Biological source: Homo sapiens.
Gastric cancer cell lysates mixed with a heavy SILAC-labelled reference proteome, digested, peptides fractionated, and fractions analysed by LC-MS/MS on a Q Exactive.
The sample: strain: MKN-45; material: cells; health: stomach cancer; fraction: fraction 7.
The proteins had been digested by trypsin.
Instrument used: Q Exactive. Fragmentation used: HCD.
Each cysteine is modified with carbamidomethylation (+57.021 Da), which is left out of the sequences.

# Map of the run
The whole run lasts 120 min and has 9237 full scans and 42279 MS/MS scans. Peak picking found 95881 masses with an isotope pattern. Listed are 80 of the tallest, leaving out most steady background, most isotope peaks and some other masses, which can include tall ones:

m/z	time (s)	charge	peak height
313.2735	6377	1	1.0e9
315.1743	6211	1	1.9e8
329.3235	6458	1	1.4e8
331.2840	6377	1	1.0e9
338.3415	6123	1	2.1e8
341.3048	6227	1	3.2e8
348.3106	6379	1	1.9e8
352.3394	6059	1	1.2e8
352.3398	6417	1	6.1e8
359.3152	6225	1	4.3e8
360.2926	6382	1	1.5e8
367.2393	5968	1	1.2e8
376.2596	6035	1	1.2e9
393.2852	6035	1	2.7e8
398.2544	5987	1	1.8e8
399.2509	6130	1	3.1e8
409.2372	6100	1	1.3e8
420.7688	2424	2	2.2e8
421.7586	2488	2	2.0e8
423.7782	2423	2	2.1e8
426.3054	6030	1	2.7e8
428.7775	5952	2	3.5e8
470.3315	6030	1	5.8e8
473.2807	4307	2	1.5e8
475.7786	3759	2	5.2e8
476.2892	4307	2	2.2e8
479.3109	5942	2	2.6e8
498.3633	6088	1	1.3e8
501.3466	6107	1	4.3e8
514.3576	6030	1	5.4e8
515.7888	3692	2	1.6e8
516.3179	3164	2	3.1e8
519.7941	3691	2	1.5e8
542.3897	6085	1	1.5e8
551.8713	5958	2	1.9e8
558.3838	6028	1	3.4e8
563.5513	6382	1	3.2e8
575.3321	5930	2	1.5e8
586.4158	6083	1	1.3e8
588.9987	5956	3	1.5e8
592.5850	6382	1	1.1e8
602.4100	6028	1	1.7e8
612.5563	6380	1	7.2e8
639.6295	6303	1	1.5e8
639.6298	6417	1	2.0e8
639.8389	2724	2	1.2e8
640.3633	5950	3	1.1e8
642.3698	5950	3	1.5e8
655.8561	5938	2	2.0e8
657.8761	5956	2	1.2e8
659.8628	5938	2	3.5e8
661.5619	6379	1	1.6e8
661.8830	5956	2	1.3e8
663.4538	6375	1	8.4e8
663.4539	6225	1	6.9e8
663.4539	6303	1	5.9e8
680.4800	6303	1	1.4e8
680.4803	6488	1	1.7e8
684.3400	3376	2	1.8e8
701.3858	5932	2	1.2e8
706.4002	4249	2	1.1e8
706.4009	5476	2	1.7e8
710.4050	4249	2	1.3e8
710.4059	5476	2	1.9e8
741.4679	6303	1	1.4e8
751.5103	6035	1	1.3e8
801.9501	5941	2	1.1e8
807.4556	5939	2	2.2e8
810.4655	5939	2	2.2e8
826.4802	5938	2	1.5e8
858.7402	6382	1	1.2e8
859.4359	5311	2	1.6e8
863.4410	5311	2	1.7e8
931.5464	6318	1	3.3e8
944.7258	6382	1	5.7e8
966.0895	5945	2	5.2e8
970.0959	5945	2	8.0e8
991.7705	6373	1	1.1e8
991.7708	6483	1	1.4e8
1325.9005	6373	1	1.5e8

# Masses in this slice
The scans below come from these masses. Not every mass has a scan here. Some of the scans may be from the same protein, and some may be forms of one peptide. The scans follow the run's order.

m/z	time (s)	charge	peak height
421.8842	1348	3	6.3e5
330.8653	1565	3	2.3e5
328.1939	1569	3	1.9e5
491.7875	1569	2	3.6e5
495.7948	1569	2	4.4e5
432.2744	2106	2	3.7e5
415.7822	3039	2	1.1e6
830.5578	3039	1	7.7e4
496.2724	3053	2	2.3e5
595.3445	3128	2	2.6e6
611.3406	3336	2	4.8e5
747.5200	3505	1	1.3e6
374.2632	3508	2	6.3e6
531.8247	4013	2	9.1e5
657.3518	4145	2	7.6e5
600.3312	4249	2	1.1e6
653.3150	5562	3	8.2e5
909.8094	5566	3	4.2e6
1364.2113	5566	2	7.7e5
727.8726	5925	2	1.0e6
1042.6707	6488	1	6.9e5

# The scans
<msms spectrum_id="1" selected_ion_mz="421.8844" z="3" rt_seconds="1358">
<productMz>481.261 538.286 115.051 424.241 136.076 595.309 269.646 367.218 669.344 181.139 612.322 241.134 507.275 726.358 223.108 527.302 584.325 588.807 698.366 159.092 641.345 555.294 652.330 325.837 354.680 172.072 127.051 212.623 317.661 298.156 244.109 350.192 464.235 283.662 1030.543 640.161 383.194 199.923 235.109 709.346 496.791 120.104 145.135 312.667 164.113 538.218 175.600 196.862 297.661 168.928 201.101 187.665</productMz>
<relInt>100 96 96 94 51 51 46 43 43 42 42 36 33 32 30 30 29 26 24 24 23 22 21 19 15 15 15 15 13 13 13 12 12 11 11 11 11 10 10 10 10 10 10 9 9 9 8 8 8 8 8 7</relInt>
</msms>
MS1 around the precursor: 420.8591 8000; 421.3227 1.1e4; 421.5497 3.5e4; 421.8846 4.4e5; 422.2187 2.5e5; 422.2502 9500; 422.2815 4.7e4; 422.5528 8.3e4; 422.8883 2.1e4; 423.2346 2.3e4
Assignments: {"internal GG": 115.05, "b3^2": 164.11, "internal GGG": 172.07, "y4^2": 212.62, "y5^2": 241.13, "y6^2": 269.65, "b8-H2O^2": 297.66, "y7^2": 298.16, "y8-H2O^2": 317.66, "b10-H2O^2": 354.68, "b11-H2O^2": 383.19, "y4": 424.24, "y5-NH3": 464.24, "y5": 481.26, "a7": 527.30, "y6": 538.29, "b7": 555.29, "a8": 584.33, "y7": 595.31, "b8": 612.32, "a9": 641.35, "y8": 652.33, "b9": 669.34, "a10": 698.37, "y9": 709.35, "b10": 726.36}
Rank 1: HGK(+4)GGGGGGGGGESGK(+4) (0.40)

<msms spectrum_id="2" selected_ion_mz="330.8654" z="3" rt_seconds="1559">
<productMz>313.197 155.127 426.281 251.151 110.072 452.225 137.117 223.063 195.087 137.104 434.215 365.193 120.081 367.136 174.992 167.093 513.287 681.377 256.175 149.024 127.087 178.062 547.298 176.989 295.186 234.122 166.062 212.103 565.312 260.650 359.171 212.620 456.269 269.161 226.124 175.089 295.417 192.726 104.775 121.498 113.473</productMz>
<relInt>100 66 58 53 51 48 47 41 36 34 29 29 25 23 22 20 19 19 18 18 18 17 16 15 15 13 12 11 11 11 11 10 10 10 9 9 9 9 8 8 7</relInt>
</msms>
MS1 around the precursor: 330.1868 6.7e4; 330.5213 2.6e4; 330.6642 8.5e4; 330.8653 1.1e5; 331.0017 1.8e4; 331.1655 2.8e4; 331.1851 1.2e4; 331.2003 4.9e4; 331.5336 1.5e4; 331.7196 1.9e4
Assignments: {"imm H": 110.07, "y1-H2O": 137.12, "y1": 155.13, "b2": 251.15, "y2": 256.18, "y3-H2O": 295.19, "y3": 313.20, "b3": 365.19, "y4": 426.28, "b4-H2O": 434.22, "b4": 452.23, "b5-H2O": 547.30, "b5": 565.31}
Rank 1: LHNSLIGTK(+8) (0.99)

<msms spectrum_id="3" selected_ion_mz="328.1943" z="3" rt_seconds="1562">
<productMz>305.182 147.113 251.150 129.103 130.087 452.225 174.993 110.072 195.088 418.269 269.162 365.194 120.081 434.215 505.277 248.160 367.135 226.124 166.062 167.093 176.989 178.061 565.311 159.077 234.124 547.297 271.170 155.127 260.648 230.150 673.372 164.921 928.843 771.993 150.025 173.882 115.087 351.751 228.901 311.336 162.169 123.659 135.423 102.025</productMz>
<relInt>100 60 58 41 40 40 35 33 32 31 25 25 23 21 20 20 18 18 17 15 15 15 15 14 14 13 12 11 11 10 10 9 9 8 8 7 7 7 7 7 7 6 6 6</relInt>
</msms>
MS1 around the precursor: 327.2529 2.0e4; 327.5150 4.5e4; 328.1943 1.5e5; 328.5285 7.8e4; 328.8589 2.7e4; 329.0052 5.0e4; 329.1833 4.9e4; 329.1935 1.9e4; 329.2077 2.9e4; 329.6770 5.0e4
Against scan 2, this peptide measures about 8.01 Da lighter. Shared peaks include that scan's b2, b3, b4 and b5. Shifted by that mass: scan 2's y1 to 147.11, y2 to 248.16, y3 to 305.18, y4 to 418.27.
Assignments: {"imm H": 110.07, "y1-H2O": 129.10, "y1-NH3": 130.09, "y1": 147.11, "internal GT": 159.08, "y2-H2O": 230.15, "y2": 248.16, "b2": 251.15, "y3": 305.18, "b3": 365.19, "y4": 418.27, "b4-H2O": 434.22, "b4": 452.23, "b5-H2O": 547.30, "b5": 565.31}
Rank 1: LHNSLIGTK (0.99)

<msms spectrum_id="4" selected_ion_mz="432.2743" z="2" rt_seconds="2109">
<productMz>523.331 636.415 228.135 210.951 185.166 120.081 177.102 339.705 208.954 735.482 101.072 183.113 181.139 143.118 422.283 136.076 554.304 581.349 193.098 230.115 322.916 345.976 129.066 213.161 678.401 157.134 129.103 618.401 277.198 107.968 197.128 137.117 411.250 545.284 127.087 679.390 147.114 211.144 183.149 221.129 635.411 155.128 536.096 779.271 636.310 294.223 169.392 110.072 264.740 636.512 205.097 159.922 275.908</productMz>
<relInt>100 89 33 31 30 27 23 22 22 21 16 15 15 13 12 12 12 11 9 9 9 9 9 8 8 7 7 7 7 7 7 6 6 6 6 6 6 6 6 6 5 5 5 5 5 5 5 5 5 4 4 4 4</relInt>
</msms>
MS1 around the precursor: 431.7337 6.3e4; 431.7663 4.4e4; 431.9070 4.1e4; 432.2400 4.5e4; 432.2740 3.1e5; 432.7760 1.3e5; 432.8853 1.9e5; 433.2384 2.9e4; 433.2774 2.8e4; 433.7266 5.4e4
Assignments: {"a2": 101.07, "b2": 129.07, "y1": 181.14, "internal VI-CO": 185.17, "internal VI": 213.16, "b3": 228.14, "internal TQ": 230.12, "y2-NH3": 277.20, "y2": 294.22, "y3": 422.28, "y4": 523.33, "y5-H2O": 618.40, "y5": 636.42, "y6": 735.48}
Rank 1: GAVITQIR(+6) (0.99)

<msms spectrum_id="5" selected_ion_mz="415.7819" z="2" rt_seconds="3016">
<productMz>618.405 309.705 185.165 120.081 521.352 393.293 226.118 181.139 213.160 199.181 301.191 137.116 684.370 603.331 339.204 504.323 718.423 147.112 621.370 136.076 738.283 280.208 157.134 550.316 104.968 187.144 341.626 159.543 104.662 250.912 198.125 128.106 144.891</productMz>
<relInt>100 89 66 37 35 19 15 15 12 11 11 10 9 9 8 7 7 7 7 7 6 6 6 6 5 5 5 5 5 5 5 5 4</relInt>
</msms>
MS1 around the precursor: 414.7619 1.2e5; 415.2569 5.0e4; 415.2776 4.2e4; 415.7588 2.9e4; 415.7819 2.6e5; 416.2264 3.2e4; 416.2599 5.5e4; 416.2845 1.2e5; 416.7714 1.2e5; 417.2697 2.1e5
Assignments: {"y1": 181.14, "a2": 185.17, "internal PQ-CO": 198.13, "b2": 213.16, "internal PQ": 226.12, "y2": 280.21, "y5-NH3^2": 301.19, "y5^2": 309.71, "internal PQL": 339.20, "y3": 393.29, "y4-NH3": 504.32, "y4": 521.35, "y5": 618.41}
Rank 1: LVPQLVR(+6) (0.99)

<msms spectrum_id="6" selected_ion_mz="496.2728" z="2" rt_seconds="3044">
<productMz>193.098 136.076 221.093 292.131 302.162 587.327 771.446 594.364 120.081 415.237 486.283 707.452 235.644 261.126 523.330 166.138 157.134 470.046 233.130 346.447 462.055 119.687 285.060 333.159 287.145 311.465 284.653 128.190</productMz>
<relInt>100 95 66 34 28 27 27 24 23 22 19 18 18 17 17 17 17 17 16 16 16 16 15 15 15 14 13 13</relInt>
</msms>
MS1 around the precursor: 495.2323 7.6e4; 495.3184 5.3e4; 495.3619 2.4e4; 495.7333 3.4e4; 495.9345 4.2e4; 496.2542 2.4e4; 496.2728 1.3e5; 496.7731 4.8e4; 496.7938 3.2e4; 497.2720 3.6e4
Assignments: {"imm Y": 136.08, "a2": 193.10, "b2": 221.09, "internal IM(ox)-CO": 233.13, "internal IM(ox)": 261.13, "b3": 292.13, "y2": 302.16, "y4": 486.28, "y5-CH4SO": 523.33, "y5": 587.33, "y7-CH4SO": 707.45, "y7": 771.45}
Rank 1: GYALTAIM(ox)K(+8) (0.80) / GYALTALM(ox)K(+8) (0.20)

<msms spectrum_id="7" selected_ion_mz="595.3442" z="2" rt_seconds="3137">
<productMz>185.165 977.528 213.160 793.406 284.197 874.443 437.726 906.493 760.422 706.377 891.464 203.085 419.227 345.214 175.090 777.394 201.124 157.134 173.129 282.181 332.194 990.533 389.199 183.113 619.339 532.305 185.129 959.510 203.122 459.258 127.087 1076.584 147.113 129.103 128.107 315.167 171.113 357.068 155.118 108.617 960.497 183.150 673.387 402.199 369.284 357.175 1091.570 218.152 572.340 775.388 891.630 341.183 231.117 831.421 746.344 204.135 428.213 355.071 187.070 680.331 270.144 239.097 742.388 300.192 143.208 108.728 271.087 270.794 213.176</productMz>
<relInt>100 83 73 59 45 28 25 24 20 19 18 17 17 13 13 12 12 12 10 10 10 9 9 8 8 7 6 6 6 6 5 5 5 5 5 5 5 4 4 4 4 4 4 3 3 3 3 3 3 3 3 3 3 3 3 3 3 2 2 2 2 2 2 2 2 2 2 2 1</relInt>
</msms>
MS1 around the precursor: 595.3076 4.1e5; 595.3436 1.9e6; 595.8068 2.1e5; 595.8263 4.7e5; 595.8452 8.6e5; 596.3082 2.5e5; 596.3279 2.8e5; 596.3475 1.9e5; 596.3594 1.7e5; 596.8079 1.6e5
Assignments: {"y1-H2O": 129.10, "y1": 147.11, "internal AL-CO": 157.13, "internal VA": 171.11, "internal AL": 185.13, "a2": 185.17, "y2-NH3": 201.12, "b2": 213.16, "y2": 218.15, "b3": 284.20, "y3-NH3": 315.17, "y3": 332.19, "y4-NH3": 402.20, "y4": 419.23, "y5": 532.31, "y6": 619.34, "y7": 706.38, "y8-H2O": 775.39, "y8": 793.41, "y9": 906.49, "y10-H2O": 959.51, "y10-NH3": 960.50, "y10": 977.53, "y11": 1076.58}
Rank 1: IVALSSSLSNAK (0.99)

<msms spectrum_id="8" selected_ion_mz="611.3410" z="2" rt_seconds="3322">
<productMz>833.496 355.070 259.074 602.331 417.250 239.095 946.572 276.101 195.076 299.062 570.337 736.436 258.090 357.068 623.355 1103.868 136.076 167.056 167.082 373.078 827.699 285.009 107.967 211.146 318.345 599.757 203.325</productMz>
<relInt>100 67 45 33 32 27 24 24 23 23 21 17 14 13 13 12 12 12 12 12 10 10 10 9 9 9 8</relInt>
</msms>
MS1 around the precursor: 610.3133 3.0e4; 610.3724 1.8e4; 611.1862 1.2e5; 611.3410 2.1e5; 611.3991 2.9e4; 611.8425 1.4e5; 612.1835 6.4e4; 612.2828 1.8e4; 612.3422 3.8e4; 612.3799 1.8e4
Assignments: {"internal LP": 211.15, "b2-H2O": 258.09, "b2-NH3": 259.07, "b2": 276.10, "y7^2": 417.25, "parent-H2O^2": 602.33, "y5": 623.36, "y6": 736.44, "y7": 833.50, "y8": 946.57}
Rank 1: QM(ox)LPLNTNIR(+6) (0.85)

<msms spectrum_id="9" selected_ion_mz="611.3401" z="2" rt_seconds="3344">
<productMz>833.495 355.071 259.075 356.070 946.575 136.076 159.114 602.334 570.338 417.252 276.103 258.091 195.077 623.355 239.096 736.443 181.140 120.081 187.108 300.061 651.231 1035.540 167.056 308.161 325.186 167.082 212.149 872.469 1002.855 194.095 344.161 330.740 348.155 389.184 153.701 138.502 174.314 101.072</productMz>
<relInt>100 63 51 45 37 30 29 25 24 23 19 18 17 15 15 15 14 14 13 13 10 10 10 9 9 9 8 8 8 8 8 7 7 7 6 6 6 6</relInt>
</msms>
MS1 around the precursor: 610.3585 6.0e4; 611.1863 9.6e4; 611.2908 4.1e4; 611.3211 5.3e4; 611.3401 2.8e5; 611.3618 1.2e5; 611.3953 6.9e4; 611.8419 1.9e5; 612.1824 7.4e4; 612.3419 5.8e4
The same precursor as scan 8 and at about the same time. Recurring here: scan 8's b2, y5, y6, y7, y7^2 and y8.
Assignments: {"a1": 101.07, "y1": 181.14, "b2-H2O": 258.09, "b2-NH3": 259.08, "b2": 276.10, "b3-CH4SO": 325.19, "b3": 389.18, "y7^2": 417.25, "parent-H2O^2": 602.33, "y5": 623.36, "y6": 736.44, "y7": 833.50, "y8": 946.58}
Rank 1: QM(ox)LPLNTNIR(+6) (0.99)

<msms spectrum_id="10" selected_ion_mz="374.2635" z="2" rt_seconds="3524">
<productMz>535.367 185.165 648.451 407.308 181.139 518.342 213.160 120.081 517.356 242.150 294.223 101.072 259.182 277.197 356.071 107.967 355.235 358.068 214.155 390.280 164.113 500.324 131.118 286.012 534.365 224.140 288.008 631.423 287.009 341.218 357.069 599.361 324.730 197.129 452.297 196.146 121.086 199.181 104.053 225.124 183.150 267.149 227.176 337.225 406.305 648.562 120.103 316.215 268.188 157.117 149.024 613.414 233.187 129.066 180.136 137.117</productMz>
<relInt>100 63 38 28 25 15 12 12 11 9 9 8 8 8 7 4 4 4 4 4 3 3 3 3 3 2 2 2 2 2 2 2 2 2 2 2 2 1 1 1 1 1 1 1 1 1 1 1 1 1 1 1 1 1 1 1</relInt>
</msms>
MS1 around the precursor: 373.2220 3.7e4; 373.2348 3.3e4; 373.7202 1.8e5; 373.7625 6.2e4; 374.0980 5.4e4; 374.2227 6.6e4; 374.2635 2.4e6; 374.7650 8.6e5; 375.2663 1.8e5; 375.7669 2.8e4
Assignments: {"internal AG-CO": 101.07, "internal AG": 129.07, "y1-NH3": 164.11, "y1": 181.14, "a2": 185.17, "internal IL-CO": 199.18, "b2": 213.16, "internal IL": 227.18, "internal LAG": 242.15, "y5^2": 268.19, "y2-NH3": 277.20, "y2": 294.22, "y6-NH3^2": 316.22, "y6^2": 324.73, "b4": 341.22, "internal LAGI": 355.24, "y3-NH3": 390.28, "y3": 407.31, "y5-NH3": 518.34, "y5": 535.37, "y6-NH3": 631.42, "y6": 648.45}
Rank 1: VLAGILR(+6) (0.95)

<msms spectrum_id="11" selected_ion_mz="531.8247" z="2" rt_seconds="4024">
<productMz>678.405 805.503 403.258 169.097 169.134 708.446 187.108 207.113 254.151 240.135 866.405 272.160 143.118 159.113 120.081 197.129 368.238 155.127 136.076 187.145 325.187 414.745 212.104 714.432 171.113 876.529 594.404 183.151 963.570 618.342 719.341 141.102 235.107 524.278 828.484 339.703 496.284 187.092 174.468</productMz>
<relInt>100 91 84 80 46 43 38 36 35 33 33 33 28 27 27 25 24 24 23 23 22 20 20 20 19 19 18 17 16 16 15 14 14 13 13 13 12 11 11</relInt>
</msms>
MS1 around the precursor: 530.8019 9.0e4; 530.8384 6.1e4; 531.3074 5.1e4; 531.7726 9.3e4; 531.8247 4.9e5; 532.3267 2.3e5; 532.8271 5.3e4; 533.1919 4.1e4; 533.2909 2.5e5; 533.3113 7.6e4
Assignments: {"y1": 155.13, "a2": 159.11, "b2-H2O": 169.10, "b2": 187.11, "internal PN": 212.10, "b3-H2O": 240.14, "internal PNL": 325.19, "y3": 368.24, "y7^2": 403.26, "y5": 594.40, "y6": 708.45, "y7": 805.50, "y8": 876.53, "y9": 963.57}
Rank 1: VSAPNLLNVK(+8) (0.99)

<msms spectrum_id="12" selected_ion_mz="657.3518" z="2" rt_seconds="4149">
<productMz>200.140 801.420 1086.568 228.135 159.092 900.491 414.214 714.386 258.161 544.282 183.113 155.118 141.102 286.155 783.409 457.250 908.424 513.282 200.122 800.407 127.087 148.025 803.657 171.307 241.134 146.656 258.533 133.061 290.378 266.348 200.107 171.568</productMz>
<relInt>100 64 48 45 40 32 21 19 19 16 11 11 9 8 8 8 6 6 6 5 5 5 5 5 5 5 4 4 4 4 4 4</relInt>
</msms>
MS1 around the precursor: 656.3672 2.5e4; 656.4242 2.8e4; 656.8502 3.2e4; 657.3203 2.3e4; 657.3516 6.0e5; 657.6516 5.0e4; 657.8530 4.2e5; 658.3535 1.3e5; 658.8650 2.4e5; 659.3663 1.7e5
Assignments: {"imm W": 159.09, "a2": 200.14, "b2": 228.14, "internal WV-CO": 258.16, "internal WV": 286.16, "b3": 414.21, "y4": 457.25, "b4": 513.28, "y5": 544.28, "y7": 714.39, "y8-H2O": 783.41, "y8": 801.42, "y9": 900.49, "y10": 1086.57}
Rank 1: NIWVSGLSSNTK(+8) (0.99)

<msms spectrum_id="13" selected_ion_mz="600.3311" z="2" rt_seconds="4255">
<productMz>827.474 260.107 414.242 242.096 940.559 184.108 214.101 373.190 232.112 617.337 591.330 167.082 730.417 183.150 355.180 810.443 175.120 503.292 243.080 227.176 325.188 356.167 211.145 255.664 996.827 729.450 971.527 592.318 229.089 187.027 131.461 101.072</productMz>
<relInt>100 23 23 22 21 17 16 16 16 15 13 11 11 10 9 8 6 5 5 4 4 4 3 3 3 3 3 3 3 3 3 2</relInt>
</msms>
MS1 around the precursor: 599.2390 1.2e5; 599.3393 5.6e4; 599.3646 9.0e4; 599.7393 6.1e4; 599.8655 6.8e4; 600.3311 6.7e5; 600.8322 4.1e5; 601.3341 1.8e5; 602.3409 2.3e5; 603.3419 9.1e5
Assignments: {"a1": 101.07, "y1": 175.12, "internal LP-CO": 183.15, "internal LP": 211.15, "a2": 232.11, "b2-H2O": 242.10, "b2-NH3": 243.08, "b2": 260.11, "internal PLN": 325.19, "b3-H2O": 355.18, "b3-NH3": 356.17, "b3": 373.19, "y7^2": 414.24, "y4": 503.29, "parent-H2O^2": 591.33, "y5": 617.34, "y6": 730.42, "y7-NH3": 810.44, "y7": 827.47, "y8": 940.56}
Rank 1: QMLPLNTNIR (0.99)

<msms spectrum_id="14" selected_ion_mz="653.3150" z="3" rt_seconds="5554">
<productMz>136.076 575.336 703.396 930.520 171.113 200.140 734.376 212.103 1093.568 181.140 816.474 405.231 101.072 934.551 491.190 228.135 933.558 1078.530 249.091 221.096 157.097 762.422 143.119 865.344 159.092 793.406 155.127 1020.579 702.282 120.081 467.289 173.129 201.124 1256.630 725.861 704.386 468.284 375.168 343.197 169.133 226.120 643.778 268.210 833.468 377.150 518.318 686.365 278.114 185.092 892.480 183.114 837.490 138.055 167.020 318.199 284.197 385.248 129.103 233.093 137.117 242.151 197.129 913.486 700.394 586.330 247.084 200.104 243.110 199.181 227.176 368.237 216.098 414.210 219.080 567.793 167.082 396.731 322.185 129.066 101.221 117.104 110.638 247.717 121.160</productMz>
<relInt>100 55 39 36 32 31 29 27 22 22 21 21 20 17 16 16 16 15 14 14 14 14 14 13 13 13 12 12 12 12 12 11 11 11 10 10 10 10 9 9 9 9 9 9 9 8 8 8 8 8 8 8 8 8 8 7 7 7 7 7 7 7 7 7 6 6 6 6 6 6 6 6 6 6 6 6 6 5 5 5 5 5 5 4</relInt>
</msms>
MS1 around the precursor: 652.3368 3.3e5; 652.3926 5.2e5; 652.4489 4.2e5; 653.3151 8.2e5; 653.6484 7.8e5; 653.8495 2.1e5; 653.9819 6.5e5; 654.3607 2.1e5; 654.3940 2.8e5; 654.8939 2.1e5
Assignments: {"imm Q": 101.07, "imm Y": 136.08, "internal GI-CO": 143.12, "internal GI": 171.11, "internal IS-CO": 173.13, "y1": 181.14, "internal IS-H2O": 183.11, "b2-CH4SO": 185.09, "internal NL-CO": 200.14, "internal IS": 201.12, "internal NP": 212.10, "a2": 221.10, "internal NL": 228.14, "internal LQ": 242.15, "internal QN": 243.11, "b2": 249.09, "internal NY": 278.11, "y2": 318.20, "y6-H2O^2": 343.20, "internal PNY": 375.17, "b3": 377.15, "y3": 405.23, "b4": 491.19, "y4": 518.32, "y5": 575.34, "y6-NH3": 686.37, "b6": 702.28, "y6": 703.40, "y12-NH3^2": 725.86, "y12^2": 734.38, "y7": 816.47, "b7": 865.34, "y8-NH3": 913.49, "y8": 930.52, "y9": 1093.57, "y10": 1256.63}
Rank 1: M(ox)TQNPNYYNLQGISHR(+6) (0.99)

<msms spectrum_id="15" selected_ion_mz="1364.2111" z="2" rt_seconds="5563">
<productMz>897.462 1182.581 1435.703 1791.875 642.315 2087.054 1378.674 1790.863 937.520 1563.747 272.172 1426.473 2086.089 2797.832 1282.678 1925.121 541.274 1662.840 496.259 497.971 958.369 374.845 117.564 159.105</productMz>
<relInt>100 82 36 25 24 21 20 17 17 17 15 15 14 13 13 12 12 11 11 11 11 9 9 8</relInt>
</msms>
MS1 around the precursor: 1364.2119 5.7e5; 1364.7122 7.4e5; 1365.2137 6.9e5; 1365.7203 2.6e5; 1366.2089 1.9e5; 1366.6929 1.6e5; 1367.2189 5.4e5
Assignments: {"y2": 272.17, "b7": 541.27, "b8": 642.32, "y8": 897.46, "b11": 937.52, "y11": 1182.58, "y13": 1378.67, "y14": 1435.70, "y15": 1563.75, "y16": 1662.84, "y21": 2086.09}
Rank 1: AVQGGGATPVVGAVQGPVPGMPPMTQAPR (0.90)

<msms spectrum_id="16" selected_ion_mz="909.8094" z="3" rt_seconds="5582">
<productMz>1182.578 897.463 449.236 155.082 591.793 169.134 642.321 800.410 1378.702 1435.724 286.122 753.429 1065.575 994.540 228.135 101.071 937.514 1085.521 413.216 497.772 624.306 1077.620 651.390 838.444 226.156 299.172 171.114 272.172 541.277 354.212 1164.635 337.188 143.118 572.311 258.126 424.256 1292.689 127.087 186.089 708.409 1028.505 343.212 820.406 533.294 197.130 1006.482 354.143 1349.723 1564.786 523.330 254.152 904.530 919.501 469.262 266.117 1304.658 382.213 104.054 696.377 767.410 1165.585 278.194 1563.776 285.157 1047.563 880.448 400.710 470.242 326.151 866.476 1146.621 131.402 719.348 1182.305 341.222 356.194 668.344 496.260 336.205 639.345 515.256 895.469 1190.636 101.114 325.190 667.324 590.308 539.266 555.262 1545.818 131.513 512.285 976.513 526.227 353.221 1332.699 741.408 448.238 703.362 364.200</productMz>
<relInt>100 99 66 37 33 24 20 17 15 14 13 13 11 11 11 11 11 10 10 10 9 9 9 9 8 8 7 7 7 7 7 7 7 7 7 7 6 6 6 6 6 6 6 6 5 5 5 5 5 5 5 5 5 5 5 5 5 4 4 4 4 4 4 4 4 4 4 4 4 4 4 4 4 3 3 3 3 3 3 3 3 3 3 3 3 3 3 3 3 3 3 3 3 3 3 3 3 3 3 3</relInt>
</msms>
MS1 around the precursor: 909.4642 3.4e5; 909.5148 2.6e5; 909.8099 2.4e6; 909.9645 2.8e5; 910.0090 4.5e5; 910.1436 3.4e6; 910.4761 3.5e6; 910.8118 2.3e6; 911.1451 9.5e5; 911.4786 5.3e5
Same neutral mass as scan 15, in a different charge state and at about the same time. The peaks in common include scan 15's b8, b11, y2, y8, y11, y13, y14 and y15.
Assignments: {"imm Q": 101.07, "imm M": 104.05, "internal GP-CO": 127.09, "a2": 143.12, "internal GP": 155.08, "internal PV-CO": 169.13, "b2": 171.11, "internal QG": 186.09, "internal PV": 197.13, "internal VQ": 228.14, "internal GPV": 254.15, "y2": 272.17, "internal VQG": 285.16, "internal PGM": 286.12, "b3": 299.17, "y3": 343.21, "internal PVVG": 353.22, "b4": 356.19, "internal VQGP": 382.21, "y7^2": 400.71, "b5": 413.22, "internal PVVGA": 424.26, "y8^2": 449.24, "b6": 470.24, "internal PVVGAV": 523.33, "b7": 541.28, "internal PPMTQ": 555.26, "y5": 572.31, "y11^2": 591.79, "b8-H2O": 624.31, "b8": 642.32, "y6": 703.36, "y7": 800.41, "b10": 838.44, "y8": 897.46, "b11-H2O": 919.50, "b11": 937.51, "b12": 994.54, "y9": 1028.51, "b13-H2O": 1047.56, "b13": 1065.58, "y10": 1085.52, "b14-H2O": 1146.62, "b14": 1164.64, "y11": 1182.58, "b15": 1292.69, "b16-NH3": 1332.70, "b16": 1349.72, "y13": 1378.70, "y14": 1435.72, "y15": 1563.78, "y15 13C": 1564.79}
Rank 1: AVQGGGATPVVGAVQGPVPGMPPMTQAPR (0.99)

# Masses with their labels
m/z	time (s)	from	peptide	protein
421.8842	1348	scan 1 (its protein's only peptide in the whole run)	HGK(+4)GGGGGGGGGESGK(+4) (only a guess)	FMN2, if the peptide is right (rests on one peptide)
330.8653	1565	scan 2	LHNSLIGTK(+8)	HDLBP
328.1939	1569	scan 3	LHNSLIGTK	HDLBP
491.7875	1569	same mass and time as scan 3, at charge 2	LHNSLIGTK	HDLBP
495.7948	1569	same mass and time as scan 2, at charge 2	LHNSLIGTK(+8)	HDLBP
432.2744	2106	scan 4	GAVITQIR(+6)	HDLBP
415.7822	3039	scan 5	LVPQLVR(+6)	AP1G1
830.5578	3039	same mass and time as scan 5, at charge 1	LVPQLVR(+6)	AP1G1
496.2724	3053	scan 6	GYALTAIM(ox)K(+8) (I or L uncertain)	AP1G1 (or a close relative)
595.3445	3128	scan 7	IVALSSSLSNAK	SNRNP200
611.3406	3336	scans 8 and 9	QM(ox)LPLNTNIR(+6)	XPO1
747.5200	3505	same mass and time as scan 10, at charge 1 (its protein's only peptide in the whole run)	VLAGILR(+6)	GEMIN4 (or a close relative) (rests on one peptide)
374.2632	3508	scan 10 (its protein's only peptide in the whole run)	VLAGILR(+6)	GEMIN4 (or a close relative) (rests on one peptide)
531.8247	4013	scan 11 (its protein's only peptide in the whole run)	VSAPNLLNVK(+8)	NEMF (rests on one peptide)
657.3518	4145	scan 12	NIWVSGLSSNTK(+8)	SLTM
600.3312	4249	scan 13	QMLPLNTNIR	XPO1
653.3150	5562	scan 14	M(ox)TQNPNYYNLQGISHR(+6)	SNRNP200
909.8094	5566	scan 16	AVQGGGATPVVGAVQGPVPGMPPMTQAPR	SNRPA
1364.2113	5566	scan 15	AVQGGGATPVVGAVQGPVPGMPPMTQAPR	SNRPA
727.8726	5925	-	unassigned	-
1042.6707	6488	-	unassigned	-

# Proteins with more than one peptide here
- Scans 2, 3 and 4: 2 peptides of Vigilin (HDLBP, Q00341). These scans cover residues 664-672 and 1072-1079 of its 1268 residues.
- Scans 5 and 6: 2 peptides of AP-1 complex subunit gamma-1 (AP1G1, O43747). These scans cover residues 215-221 and 524-532 of its 822 residues. 1 of the peptides could also come from a close relative.
- Scans 7 and 14: 2 peptides of U5 small nuclear ribonucleoprotein 200 kDa helicase (SNRNP200, O75643). These scans cover residues 1487-1498 and 1764-1779 of its 2136 residues.